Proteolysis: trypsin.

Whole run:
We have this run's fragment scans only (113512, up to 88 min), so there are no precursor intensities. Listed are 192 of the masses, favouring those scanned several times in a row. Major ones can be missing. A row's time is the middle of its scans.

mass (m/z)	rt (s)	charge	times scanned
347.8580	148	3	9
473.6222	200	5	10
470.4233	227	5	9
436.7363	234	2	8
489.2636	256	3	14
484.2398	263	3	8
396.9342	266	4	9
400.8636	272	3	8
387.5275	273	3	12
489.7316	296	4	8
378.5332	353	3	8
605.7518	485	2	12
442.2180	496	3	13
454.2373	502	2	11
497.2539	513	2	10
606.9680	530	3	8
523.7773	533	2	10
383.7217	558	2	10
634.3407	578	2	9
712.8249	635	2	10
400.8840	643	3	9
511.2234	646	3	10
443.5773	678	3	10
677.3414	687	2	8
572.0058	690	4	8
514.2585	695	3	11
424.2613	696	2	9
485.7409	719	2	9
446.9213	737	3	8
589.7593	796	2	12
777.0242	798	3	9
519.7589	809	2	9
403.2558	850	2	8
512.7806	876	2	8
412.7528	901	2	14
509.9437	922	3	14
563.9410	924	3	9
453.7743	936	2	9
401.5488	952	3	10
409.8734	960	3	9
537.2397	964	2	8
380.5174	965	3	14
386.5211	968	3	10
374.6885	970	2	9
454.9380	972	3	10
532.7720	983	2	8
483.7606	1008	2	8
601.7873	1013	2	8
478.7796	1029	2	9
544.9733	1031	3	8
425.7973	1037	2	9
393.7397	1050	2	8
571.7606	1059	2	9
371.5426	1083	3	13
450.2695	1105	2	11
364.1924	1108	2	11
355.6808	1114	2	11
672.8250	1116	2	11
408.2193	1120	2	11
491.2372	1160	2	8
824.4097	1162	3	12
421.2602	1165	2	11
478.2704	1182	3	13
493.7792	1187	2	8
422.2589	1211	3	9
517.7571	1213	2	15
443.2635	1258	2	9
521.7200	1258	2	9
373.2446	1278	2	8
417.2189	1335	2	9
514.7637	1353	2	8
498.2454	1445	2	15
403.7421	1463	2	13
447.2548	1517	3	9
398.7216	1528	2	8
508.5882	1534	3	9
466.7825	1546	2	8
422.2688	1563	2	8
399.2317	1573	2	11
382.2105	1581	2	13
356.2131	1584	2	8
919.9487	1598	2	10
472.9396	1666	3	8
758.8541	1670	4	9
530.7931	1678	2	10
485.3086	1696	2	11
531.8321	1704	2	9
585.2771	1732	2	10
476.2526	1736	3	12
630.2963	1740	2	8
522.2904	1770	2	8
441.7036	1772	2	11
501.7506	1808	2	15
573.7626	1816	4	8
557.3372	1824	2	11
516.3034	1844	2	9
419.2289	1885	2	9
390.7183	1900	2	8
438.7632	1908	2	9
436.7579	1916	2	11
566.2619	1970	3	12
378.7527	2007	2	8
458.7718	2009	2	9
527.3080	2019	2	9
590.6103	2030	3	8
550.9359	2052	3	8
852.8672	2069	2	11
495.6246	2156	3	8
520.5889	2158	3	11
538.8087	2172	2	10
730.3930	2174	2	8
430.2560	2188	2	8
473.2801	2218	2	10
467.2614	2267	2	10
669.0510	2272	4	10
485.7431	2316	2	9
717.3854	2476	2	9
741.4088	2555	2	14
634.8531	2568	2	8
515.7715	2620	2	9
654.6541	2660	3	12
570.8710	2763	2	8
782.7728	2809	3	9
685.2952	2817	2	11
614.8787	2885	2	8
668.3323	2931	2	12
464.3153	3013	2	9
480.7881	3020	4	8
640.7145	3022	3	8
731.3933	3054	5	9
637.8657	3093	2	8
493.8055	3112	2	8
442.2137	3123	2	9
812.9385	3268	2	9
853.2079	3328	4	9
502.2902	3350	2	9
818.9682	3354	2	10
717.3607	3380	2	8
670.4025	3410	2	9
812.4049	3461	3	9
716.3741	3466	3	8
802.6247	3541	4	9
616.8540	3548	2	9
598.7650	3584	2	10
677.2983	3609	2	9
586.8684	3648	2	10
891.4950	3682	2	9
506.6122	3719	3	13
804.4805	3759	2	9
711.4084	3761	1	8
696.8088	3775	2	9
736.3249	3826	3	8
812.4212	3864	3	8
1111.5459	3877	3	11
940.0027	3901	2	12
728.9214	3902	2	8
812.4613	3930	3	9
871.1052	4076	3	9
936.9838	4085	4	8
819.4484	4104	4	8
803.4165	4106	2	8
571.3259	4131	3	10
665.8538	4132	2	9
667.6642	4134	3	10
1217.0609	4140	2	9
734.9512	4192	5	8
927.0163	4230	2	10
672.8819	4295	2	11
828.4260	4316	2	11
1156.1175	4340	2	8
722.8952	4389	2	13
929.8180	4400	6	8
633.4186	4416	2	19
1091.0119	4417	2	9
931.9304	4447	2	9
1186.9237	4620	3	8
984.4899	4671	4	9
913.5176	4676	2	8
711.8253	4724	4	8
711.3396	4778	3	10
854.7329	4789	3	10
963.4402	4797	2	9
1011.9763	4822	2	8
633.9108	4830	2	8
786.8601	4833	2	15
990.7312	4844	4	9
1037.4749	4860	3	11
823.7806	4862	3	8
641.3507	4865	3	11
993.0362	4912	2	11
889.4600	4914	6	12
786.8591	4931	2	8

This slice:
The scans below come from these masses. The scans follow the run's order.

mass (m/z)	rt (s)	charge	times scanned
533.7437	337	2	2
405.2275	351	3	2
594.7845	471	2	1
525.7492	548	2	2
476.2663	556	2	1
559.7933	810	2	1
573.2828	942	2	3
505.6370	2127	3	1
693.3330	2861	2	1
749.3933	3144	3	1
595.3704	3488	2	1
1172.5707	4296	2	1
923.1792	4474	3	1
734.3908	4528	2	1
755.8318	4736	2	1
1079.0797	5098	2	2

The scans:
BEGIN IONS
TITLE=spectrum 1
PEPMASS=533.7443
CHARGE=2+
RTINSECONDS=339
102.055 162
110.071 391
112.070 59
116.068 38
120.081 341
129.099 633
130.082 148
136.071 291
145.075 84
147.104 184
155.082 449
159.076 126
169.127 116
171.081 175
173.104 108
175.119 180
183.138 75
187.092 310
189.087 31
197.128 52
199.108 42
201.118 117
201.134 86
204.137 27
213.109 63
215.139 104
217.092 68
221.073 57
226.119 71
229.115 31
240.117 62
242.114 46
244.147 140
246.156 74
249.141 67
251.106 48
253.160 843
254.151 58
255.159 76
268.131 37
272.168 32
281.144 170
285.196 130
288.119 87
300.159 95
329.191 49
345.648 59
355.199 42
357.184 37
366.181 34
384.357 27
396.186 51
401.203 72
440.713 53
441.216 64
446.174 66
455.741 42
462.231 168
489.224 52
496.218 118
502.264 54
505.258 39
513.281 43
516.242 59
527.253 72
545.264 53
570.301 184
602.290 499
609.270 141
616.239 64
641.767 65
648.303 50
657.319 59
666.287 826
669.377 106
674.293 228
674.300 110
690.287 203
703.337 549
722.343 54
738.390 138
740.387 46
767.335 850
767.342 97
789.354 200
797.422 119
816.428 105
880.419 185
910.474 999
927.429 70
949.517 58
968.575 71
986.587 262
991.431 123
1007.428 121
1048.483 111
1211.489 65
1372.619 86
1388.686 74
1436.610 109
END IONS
Ranked matches:
1. ADLTGM(+15.99)SEAR - 99%
Peak identities: 175.119 y1 | 246.156 y2 | 462.231 y4 | 609.270 y5 | 666.287 y6 | 767.335 y7 | 880.419 y8 | 440.713 y8 2+ | 300.159 b3 | 401.203 b4 | 357.184 y3-H2O | 545.264 y5-CH4SO | 602.290 y6-CH4SO | 703.337 y7-CH4SO | 489.224 y9-H2O 2+ | 159.076 a2 | 288.119 internal SEA | 102.055 E immonium

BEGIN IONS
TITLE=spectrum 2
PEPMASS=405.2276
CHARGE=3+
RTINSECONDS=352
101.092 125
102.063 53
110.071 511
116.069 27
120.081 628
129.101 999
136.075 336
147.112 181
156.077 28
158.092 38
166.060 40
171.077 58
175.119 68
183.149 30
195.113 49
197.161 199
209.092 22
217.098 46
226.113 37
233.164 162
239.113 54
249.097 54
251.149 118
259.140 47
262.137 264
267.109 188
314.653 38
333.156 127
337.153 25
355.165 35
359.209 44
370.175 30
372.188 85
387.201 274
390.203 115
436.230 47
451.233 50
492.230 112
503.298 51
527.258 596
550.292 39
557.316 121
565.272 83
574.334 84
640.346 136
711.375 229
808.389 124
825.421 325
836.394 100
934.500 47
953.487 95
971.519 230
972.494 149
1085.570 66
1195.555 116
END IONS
Ranked matches:
1. KIFNAIHENK - 99%
Peak identities: 147.112 y1 | 390.203 y3 | 527.258 y4 | 640.346 y5 | 711.375 y6 | 825.421 y7 | 972.494 y8 | 1085.570 y9 | 503.298 b4 | 574.334 b5 | 129.101 y1-H2O | 372.188 y3-H2O | 808.389 y7-NH3 | 557.316 b5-NH3 | 239.113 internal HE-CO | 249.097 internal HE-H2O | 251.149 internal IH | 267.109 internal HE | 333.156 internal FNA | 436.230 internal NAIH | 451.233 internal AIHE | 110.071 H immonium | 120.081 F immonium

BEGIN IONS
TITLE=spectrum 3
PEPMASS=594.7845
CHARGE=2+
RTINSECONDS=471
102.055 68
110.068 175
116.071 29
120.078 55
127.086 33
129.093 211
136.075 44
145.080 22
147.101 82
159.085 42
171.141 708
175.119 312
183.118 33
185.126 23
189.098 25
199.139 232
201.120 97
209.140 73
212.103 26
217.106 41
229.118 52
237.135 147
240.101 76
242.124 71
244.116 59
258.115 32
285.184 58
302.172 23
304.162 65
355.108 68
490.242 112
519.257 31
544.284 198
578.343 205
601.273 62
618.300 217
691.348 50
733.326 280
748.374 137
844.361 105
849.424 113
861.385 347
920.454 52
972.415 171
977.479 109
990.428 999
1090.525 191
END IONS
Ranked matches:
1. VVEQDQWER - 99%
Peak identities: 175.119 y1 | 304.162 y2 | 490.242 y3 | 618.300 y4 | 733.326 y5 | 861.385 y6 | 990.428 y7 | 601.273 y4-NH3 | 844.361 y6-NH3 | 972.415 y7-H2O | 229.118 internal VE | 102.055 E immonium

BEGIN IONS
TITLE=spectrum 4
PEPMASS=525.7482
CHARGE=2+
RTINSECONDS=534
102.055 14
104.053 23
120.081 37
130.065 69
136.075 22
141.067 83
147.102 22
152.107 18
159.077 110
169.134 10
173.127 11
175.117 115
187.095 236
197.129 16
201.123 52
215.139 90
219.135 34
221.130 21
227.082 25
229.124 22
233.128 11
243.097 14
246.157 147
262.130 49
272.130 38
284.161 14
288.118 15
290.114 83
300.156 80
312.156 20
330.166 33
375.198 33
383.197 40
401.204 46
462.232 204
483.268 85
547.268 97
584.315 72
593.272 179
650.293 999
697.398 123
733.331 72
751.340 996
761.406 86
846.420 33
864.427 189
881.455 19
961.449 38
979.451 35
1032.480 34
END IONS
Against scan 1, the neutral mass is about 15.99 Da lighter. Recurring here: scan 1's b3, b4, y1, y2 and y4. Shifted by that mass: that scan's y5 to 593.272, y6 to 650.293, y7 to 751.340, y8 to 864.427.
Ranked matches:
1. ADLTGMSEAR - 99%
Peak identities: 175.117 y1 | 246.157 y2 | 375.198 y3 | 462.232 y4 | 593.272 y5 | 650.293 y6 | 751.340 y7 | 864.427 y8 | 979.451 y9 | 300.156 b3 | 401.204 b4 | 733.331 y7-H2O | 846.420 y8-H2O | 961.449 y9-H2O | 383.197 b4-H2O | 159.077 a2 | 197.129 internal LT-H2O | 215.139 internal LT | 288.118 internal SEA | 312.156 internal DLT-H2O | 330.166 internal DLT | 102.055 E immonium | 104.053 M immonium

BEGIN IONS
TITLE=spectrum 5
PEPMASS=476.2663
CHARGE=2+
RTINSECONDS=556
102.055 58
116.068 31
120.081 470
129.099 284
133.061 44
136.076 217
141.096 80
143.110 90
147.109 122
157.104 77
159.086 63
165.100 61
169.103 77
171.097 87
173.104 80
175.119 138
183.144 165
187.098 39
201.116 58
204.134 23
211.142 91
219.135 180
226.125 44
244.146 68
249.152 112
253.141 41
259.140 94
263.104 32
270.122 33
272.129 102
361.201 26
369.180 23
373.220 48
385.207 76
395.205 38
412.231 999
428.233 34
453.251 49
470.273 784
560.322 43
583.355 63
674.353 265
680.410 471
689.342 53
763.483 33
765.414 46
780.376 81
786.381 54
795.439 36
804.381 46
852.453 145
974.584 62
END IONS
Ranked matches:
1. VGDPLPPTR - 99%
Peak identities: 175.119 y1 | 373.220 y3 | 470.273 y4 | 583.355 y5 | 680.410 y6 | 795.439 y7 | 852.453 y8 | 272.129 b3 | 369.180 b4 | 259.140 y2-NH3 | 453.251 y4-NH3

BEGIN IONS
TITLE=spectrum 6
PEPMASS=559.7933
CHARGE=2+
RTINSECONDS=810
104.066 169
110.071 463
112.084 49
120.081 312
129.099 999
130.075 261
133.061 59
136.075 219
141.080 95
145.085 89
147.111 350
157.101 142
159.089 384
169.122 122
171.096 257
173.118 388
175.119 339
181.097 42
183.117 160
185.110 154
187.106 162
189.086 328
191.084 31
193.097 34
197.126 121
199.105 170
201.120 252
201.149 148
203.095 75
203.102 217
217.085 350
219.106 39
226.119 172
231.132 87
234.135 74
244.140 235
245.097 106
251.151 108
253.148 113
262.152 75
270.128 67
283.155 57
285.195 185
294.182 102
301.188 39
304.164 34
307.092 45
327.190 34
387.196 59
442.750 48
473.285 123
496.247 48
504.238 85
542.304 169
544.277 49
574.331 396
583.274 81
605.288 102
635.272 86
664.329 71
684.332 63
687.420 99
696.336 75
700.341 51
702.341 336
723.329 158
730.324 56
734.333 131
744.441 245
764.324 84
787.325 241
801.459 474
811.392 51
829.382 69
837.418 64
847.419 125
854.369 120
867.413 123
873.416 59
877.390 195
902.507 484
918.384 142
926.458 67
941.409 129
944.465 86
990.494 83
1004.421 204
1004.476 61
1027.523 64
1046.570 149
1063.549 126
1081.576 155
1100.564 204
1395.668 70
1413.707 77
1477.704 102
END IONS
Ranked matches:
1. SETGGLTANLR - 99%
Peak identities: 175.119 y1 | 473.285 y4 | 574.331 y5 | 687.420 y6 | 744.441 y7 | 801.459 y8 | 902.507 y9 | 217.085 b2 | 944.465 b10 | 442.750 y9-H2O 2+ | 926.458 b10-H2O | 189.086 a2

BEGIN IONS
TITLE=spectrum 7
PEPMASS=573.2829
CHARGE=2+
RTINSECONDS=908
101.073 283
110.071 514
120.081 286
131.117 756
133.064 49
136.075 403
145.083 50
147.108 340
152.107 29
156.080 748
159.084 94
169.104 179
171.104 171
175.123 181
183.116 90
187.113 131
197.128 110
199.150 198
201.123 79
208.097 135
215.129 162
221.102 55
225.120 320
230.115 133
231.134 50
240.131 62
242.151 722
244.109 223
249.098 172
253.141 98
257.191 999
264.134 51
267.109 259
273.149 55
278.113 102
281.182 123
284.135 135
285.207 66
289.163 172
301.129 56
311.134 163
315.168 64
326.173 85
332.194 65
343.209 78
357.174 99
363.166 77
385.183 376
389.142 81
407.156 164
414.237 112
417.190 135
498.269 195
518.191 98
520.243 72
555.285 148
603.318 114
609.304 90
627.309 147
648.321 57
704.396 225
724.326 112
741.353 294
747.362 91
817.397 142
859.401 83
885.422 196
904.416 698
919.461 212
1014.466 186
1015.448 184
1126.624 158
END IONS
Ranked matches:
1. LQYNELTQH - 99%
Peak identities: 284.135 y2 | 385.183 y3 | 498.269 y4 | 627.309 y5 | 741.353 y6 | 904.416 y7 | 242.151 b2 | 267.109 y2-NH3 | 609.304 y5-H2O | 724.326 y6-NH3 | 1014.466 y8-H2O | 1015.448 y8-NH3 | 225.120 b2-NH3 | 357.174 internal NEL | 407.156 internal YNE | 520.243 internal YNEL | 110.071 H immonium | 136.075 Y immonium

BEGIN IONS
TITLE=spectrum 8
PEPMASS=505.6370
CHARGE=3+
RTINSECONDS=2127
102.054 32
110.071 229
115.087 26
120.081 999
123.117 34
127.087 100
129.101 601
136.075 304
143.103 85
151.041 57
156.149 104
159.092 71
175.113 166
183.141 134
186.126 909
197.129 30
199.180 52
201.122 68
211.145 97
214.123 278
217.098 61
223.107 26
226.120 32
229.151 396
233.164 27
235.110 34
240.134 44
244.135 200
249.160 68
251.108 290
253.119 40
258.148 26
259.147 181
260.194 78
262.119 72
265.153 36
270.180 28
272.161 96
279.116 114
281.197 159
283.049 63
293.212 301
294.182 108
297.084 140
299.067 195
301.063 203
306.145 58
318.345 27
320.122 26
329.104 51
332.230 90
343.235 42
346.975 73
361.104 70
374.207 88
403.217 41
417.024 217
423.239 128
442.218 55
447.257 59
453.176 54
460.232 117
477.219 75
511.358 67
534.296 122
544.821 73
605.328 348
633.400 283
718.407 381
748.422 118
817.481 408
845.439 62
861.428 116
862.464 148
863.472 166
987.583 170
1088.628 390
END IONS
Ranked matches:
1. NVIVTGIVLASDGKK isolated at M+1 - 99%
Peak identities: 332.230 y3 | 447.257 y4 | 534.296 y5 | 605.328 y6 | 718.407 y7 | 817.481 y8 | 987.583 y10 | 1088.628 y11 | 544.821 y11 2+ | 129.101 y1-H2O | 186.126 a2 | 270.180 internal GIV | 272.161 internal TGI

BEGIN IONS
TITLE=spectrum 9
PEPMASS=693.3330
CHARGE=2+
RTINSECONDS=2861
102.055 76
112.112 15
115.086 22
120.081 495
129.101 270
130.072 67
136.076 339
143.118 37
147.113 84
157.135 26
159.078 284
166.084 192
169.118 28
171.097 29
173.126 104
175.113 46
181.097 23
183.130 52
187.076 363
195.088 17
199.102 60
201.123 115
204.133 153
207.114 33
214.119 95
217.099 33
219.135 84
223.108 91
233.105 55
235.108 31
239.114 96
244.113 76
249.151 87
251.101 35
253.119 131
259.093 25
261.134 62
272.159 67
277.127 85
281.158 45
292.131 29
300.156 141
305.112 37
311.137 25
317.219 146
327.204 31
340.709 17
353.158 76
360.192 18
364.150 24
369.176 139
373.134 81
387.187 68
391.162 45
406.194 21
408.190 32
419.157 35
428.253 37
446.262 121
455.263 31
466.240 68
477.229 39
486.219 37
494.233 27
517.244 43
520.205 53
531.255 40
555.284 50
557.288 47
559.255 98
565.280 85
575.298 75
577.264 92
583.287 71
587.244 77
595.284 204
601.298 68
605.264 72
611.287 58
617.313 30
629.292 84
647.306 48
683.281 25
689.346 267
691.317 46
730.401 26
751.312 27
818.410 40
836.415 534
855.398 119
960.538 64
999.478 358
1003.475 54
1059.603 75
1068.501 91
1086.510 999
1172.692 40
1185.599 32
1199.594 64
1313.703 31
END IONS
Ranked matches:
1. DAISYFNEELGK - 99%
Peak identities: 147.113 y1 | 204.133 y2 | 317.219 y3 | 446.262 y4 | 575.298 y5 | 689.346 y6 | 836.415 y7 | 999.478 y8 | 1086.510 y9 | 1199.594 y10 | 300.156 b3 | 387.187 b4 | 129.101 y1-H2O | 428.253 y4-H2O | 557.288 y5-H2O | 818.410 y7-H2O | 1068.501 y9-H2O | 369.176 b4-H2O | 159.078 a2 | 272.159 a3 | 201.123 internal IS | 223.108 internal SY-CO | 251.101 internal SY | 259.093 internal EE | 311.137 internal YF | 373.134 internal NEE | 391.162 internal FNE | 486.219 internal NEEL | 520.205 internal FNEE | 102.055 E immonium | 120.081 F immonium | 136.076 Y immonium

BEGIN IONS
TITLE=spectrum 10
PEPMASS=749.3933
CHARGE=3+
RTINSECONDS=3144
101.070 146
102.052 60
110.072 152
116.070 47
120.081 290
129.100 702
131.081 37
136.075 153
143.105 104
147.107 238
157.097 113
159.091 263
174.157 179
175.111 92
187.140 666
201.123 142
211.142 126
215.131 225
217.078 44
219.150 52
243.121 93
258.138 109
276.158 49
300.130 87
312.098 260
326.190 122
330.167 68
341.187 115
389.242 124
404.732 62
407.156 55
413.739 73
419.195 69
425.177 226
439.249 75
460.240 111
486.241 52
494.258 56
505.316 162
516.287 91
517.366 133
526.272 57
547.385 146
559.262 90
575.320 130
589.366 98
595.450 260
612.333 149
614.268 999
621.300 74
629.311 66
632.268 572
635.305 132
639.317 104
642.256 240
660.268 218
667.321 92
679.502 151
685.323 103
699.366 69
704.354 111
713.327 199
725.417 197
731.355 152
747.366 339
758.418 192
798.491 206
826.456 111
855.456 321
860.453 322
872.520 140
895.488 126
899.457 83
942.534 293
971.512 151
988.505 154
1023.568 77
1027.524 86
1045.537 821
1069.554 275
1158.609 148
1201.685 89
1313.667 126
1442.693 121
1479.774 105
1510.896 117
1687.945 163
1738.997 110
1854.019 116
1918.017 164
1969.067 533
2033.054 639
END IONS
Ranked matches:
1. SAKPVELTSSSIGQLDGWLEK isolated at M+1 - 99%
Peak identities: 276.158 y2 | 389.242 y3 | 575.320 y4 | 747.366 y6 | 860.453 y7 | 988.505 y8 | 1045.537 y9 | 1158.609 y10 | 612.333 b6 | 725.417 b7 | 826.456 b8 | 413.739 b8 2+ | 486.241 y8-NH3 2+ | 1027.524 y9-H2O | 971.512 y18-NH3 2+ | 404.732 b8-H2O 2+ | 895.488 b9-H2O | 1069.554 b11-H2O | 131.081 a2 | 101.070 Q immonium | 159.091 W immonium

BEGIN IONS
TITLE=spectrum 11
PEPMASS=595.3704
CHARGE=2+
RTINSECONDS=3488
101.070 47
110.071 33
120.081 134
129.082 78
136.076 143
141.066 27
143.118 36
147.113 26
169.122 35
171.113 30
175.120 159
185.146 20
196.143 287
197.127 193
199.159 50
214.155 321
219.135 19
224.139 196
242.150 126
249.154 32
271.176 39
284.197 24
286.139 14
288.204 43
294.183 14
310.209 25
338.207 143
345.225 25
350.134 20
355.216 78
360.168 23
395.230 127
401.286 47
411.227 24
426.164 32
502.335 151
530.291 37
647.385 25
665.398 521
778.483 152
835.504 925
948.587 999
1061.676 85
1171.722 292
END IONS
Ranked matches:
1. QLLGLYTIIR - 99%
Peak identities: 175.120 y1 | 288.204 y2 | 401.286 y3 | 502.335 y4 | 665.398 y5 | 778.483 y6 | 835.504 y7 | 948.587 y8 | 1061.676 y9 | 242.150 b2 | 271.176 y2-NH3 | 647.385 y5-H2O | 224.139 b2-H2O | 338.207 b3-NH3 | 395.230 b4-NH3 | 101.070 a1 | 214.155 a2 | 143.118 internal LG-CO | 171.113 internal LG | 284.197 internal LLG | 136.076 Y immonium

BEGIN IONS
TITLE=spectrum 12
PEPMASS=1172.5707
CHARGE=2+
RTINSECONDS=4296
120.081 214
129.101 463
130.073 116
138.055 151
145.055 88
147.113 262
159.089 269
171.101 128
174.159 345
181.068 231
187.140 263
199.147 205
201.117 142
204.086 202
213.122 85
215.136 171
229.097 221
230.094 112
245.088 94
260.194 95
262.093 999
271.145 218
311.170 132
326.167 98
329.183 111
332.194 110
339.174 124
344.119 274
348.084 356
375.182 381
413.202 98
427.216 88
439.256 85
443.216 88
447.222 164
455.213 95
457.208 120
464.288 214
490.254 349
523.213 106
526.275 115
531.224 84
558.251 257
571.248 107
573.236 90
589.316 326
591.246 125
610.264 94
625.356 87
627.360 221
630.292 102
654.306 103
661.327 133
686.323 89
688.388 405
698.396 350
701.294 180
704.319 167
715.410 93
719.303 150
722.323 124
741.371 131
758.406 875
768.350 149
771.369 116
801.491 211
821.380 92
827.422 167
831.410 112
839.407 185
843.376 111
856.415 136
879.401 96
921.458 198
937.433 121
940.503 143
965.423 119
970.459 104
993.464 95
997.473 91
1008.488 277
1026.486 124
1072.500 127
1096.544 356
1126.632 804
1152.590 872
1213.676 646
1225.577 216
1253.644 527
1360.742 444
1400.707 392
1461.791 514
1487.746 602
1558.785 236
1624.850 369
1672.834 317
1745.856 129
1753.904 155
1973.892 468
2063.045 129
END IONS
Ranked matches:
1. TINNDLNASFTPDEIAYGFLK isolated at M+1 - 85%
Peak identities: 147.113 y1 | 260.194 y2 | 464.288 y4 | 627.360 y5 | 698.396 y6 | 940.503 y8 | 1152.590 y10 | 1253.644 y11 | 1400.707 y12 | 1487.746 y13 | 1558.785 y14 | 1672.834 y15 | 215.136 b2 | 329.183 b3 | 558.251 b5 | 856.415 b8 | 129.101 y1-H2O | 771.369 y14-NH3 2+ | 311.170 b3-H2O | 654.306 b6-NH3 | 768.350 b7-NH3 | 1072.500 b10-H2O | 344.119 internal NND | 455.213 internal PDEI | 457.208 internal INND | 120.081 F immonium

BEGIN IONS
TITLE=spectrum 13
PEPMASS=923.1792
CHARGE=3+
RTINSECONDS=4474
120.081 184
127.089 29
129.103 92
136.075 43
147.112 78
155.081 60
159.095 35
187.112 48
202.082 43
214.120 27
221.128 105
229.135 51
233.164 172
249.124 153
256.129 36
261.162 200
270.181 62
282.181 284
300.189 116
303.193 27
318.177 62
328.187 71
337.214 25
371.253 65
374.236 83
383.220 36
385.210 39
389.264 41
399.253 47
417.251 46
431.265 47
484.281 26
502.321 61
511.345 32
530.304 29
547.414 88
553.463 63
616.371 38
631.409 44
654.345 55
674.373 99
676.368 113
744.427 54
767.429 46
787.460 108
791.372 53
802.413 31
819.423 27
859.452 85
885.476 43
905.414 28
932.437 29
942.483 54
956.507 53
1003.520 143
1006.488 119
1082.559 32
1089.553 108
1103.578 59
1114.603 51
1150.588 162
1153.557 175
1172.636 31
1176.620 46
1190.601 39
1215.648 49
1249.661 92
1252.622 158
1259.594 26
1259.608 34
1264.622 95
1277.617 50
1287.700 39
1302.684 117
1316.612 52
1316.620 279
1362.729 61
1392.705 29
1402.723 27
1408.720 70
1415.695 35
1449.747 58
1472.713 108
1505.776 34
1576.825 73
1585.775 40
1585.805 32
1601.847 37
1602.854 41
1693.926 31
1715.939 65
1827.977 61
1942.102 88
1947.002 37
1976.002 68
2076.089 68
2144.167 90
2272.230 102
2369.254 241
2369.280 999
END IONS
Ranked matches:
1. VSLVPGASDLLISLDRPTGSLPGEVFK - 90%
Peak identities: 147.112 y1 | 676.368 y6 | 1287.700 y12 | 1402.723 y13 | 1602.854 y15 | 1715.939 y16 | 1942.102 y18 | 2144.167 y20 | 2272.230 y22 | 2369.280 y23 | 300.189 b3 | 399.253 b4 | 129.103 y1-H2O | 859.452 y8-NH3 | 1585.805 y15-NH3 | 1176.620 y23-NH3 2+ | 282.181 b3-H2O | 1114.603 b23-H2O 2+ | 1302.684 b26-NH3 2+ | 256.129 internal PTG | 120.081 F immonium

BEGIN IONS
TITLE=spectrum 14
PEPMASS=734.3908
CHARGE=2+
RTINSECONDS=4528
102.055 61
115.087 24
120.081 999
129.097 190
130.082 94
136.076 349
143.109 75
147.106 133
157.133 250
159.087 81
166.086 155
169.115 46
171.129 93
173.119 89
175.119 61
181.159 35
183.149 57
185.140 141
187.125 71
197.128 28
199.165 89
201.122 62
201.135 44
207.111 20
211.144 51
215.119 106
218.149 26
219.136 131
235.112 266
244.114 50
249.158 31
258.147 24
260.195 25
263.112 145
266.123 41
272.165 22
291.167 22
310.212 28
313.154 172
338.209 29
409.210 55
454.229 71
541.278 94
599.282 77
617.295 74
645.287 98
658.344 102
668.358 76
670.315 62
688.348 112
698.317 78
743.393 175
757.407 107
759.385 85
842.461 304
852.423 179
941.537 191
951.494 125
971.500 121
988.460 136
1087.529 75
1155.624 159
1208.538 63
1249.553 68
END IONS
Ranked matches:
1. ALSDDKLVVVDFF - 99%
Peak identities: 166.086 y1 | 313.154 y2 | 743.393 b7 | 842.461 b8 | 941.537 b9 | 1155.624 b11 | 157.133 a2 | 120.081 F immonium

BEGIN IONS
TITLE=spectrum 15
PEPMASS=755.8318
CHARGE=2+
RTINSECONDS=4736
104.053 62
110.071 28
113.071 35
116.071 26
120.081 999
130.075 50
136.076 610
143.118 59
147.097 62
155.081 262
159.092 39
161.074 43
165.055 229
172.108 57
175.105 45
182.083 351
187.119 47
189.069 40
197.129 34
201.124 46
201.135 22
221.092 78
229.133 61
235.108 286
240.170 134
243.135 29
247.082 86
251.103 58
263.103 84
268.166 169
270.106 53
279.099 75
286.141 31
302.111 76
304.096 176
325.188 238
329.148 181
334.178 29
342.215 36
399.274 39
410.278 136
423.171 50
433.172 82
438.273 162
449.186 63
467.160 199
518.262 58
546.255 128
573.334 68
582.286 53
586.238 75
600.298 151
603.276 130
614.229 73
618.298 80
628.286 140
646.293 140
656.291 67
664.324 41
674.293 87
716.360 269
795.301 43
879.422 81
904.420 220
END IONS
Ranked matches:
1. YDPGIGIYGMDFY - 99%
Peak identities: 182.083 y1 | 329.148 y2 | 795.301 y6 | 279.099 b2 | 433.172 b4 | 546.255 b5 | 603.276 b6 | 716.360 b7 | 879.422 b8 | 614.229 y5-H2O | 251.103 a2 | 518.262 a5 | 155.081 internal PG | 161.074 internal GM-CO | 189.069 internal GM | 221.092 internal YG | 235.108 internal DF-CO | 263.103 internal DF | 268.166 internal PGI | 270.106 internal DPG | 304.096 internal GMD | 325.188 internal PGIG | 334.178 internal GIY | 438.273 internal PGIGI | 467.160 internal YGMD | 104.053 M immonium | 120.081 F immonium | 136.076 Y immonium

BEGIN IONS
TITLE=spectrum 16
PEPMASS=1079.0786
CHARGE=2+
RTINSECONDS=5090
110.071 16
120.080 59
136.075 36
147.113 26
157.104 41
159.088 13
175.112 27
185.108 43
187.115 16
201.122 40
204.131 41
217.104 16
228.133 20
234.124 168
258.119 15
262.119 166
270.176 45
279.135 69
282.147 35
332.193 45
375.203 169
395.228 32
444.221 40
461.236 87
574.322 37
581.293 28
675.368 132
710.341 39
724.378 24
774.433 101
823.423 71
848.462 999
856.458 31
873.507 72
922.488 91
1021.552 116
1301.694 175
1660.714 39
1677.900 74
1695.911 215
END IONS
Ranked matches:
1. NFLSPPSIGEEIVVTIEQGK - 99%
Peak identities: 147.113 y1 | 332.193 y3 | 461.236 y4 | 574.322 y5 | 675.368 y6 | 774.433 y7 | 873.507 y8 | 1301.694 y12 | 1695.911 y16 | 848.462 y16 2+ | 262.119 b2 | 375.203 b3 | 856.458 b8 | 1677.900 y16-H2O | 444.221 b4-H2O | 234.124 a2 | 201.122 internal LS | 282.147 internal SPP | 395.228 internal LSPP | 581.293 internal PPSIGE | 120.080 F immonium

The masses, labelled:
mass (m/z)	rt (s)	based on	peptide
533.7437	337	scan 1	ADLTGM(+15.99)SEAR
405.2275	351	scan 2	KIFNAIHENK
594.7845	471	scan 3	VVEQDQWER
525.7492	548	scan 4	ADLTGMSEAR
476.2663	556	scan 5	VGDPLPPTR
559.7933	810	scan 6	SETGGLTANLR
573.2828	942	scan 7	LQYNELTQH
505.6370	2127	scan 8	NVIVTGIVLASDGKK isolated at M+1
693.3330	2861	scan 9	DAISYFNEELGK
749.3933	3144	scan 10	SAKPVELTSSSIGQLDGWLEK isolated at M+1
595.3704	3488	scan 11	QLLGLYTIIR
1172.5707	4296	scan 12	TINNDLNASFTPDEIAYGFLK isolated at M+1
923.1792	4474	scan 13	VSLVPGASDLLISLDRPTGSLPGEVFK
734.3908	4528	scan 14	ALSDDKLVVVDFF
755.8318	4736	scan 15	YDPGIGIYGMDFY
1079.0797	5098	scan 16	NFLSPPSIGEEIVVTIEQGK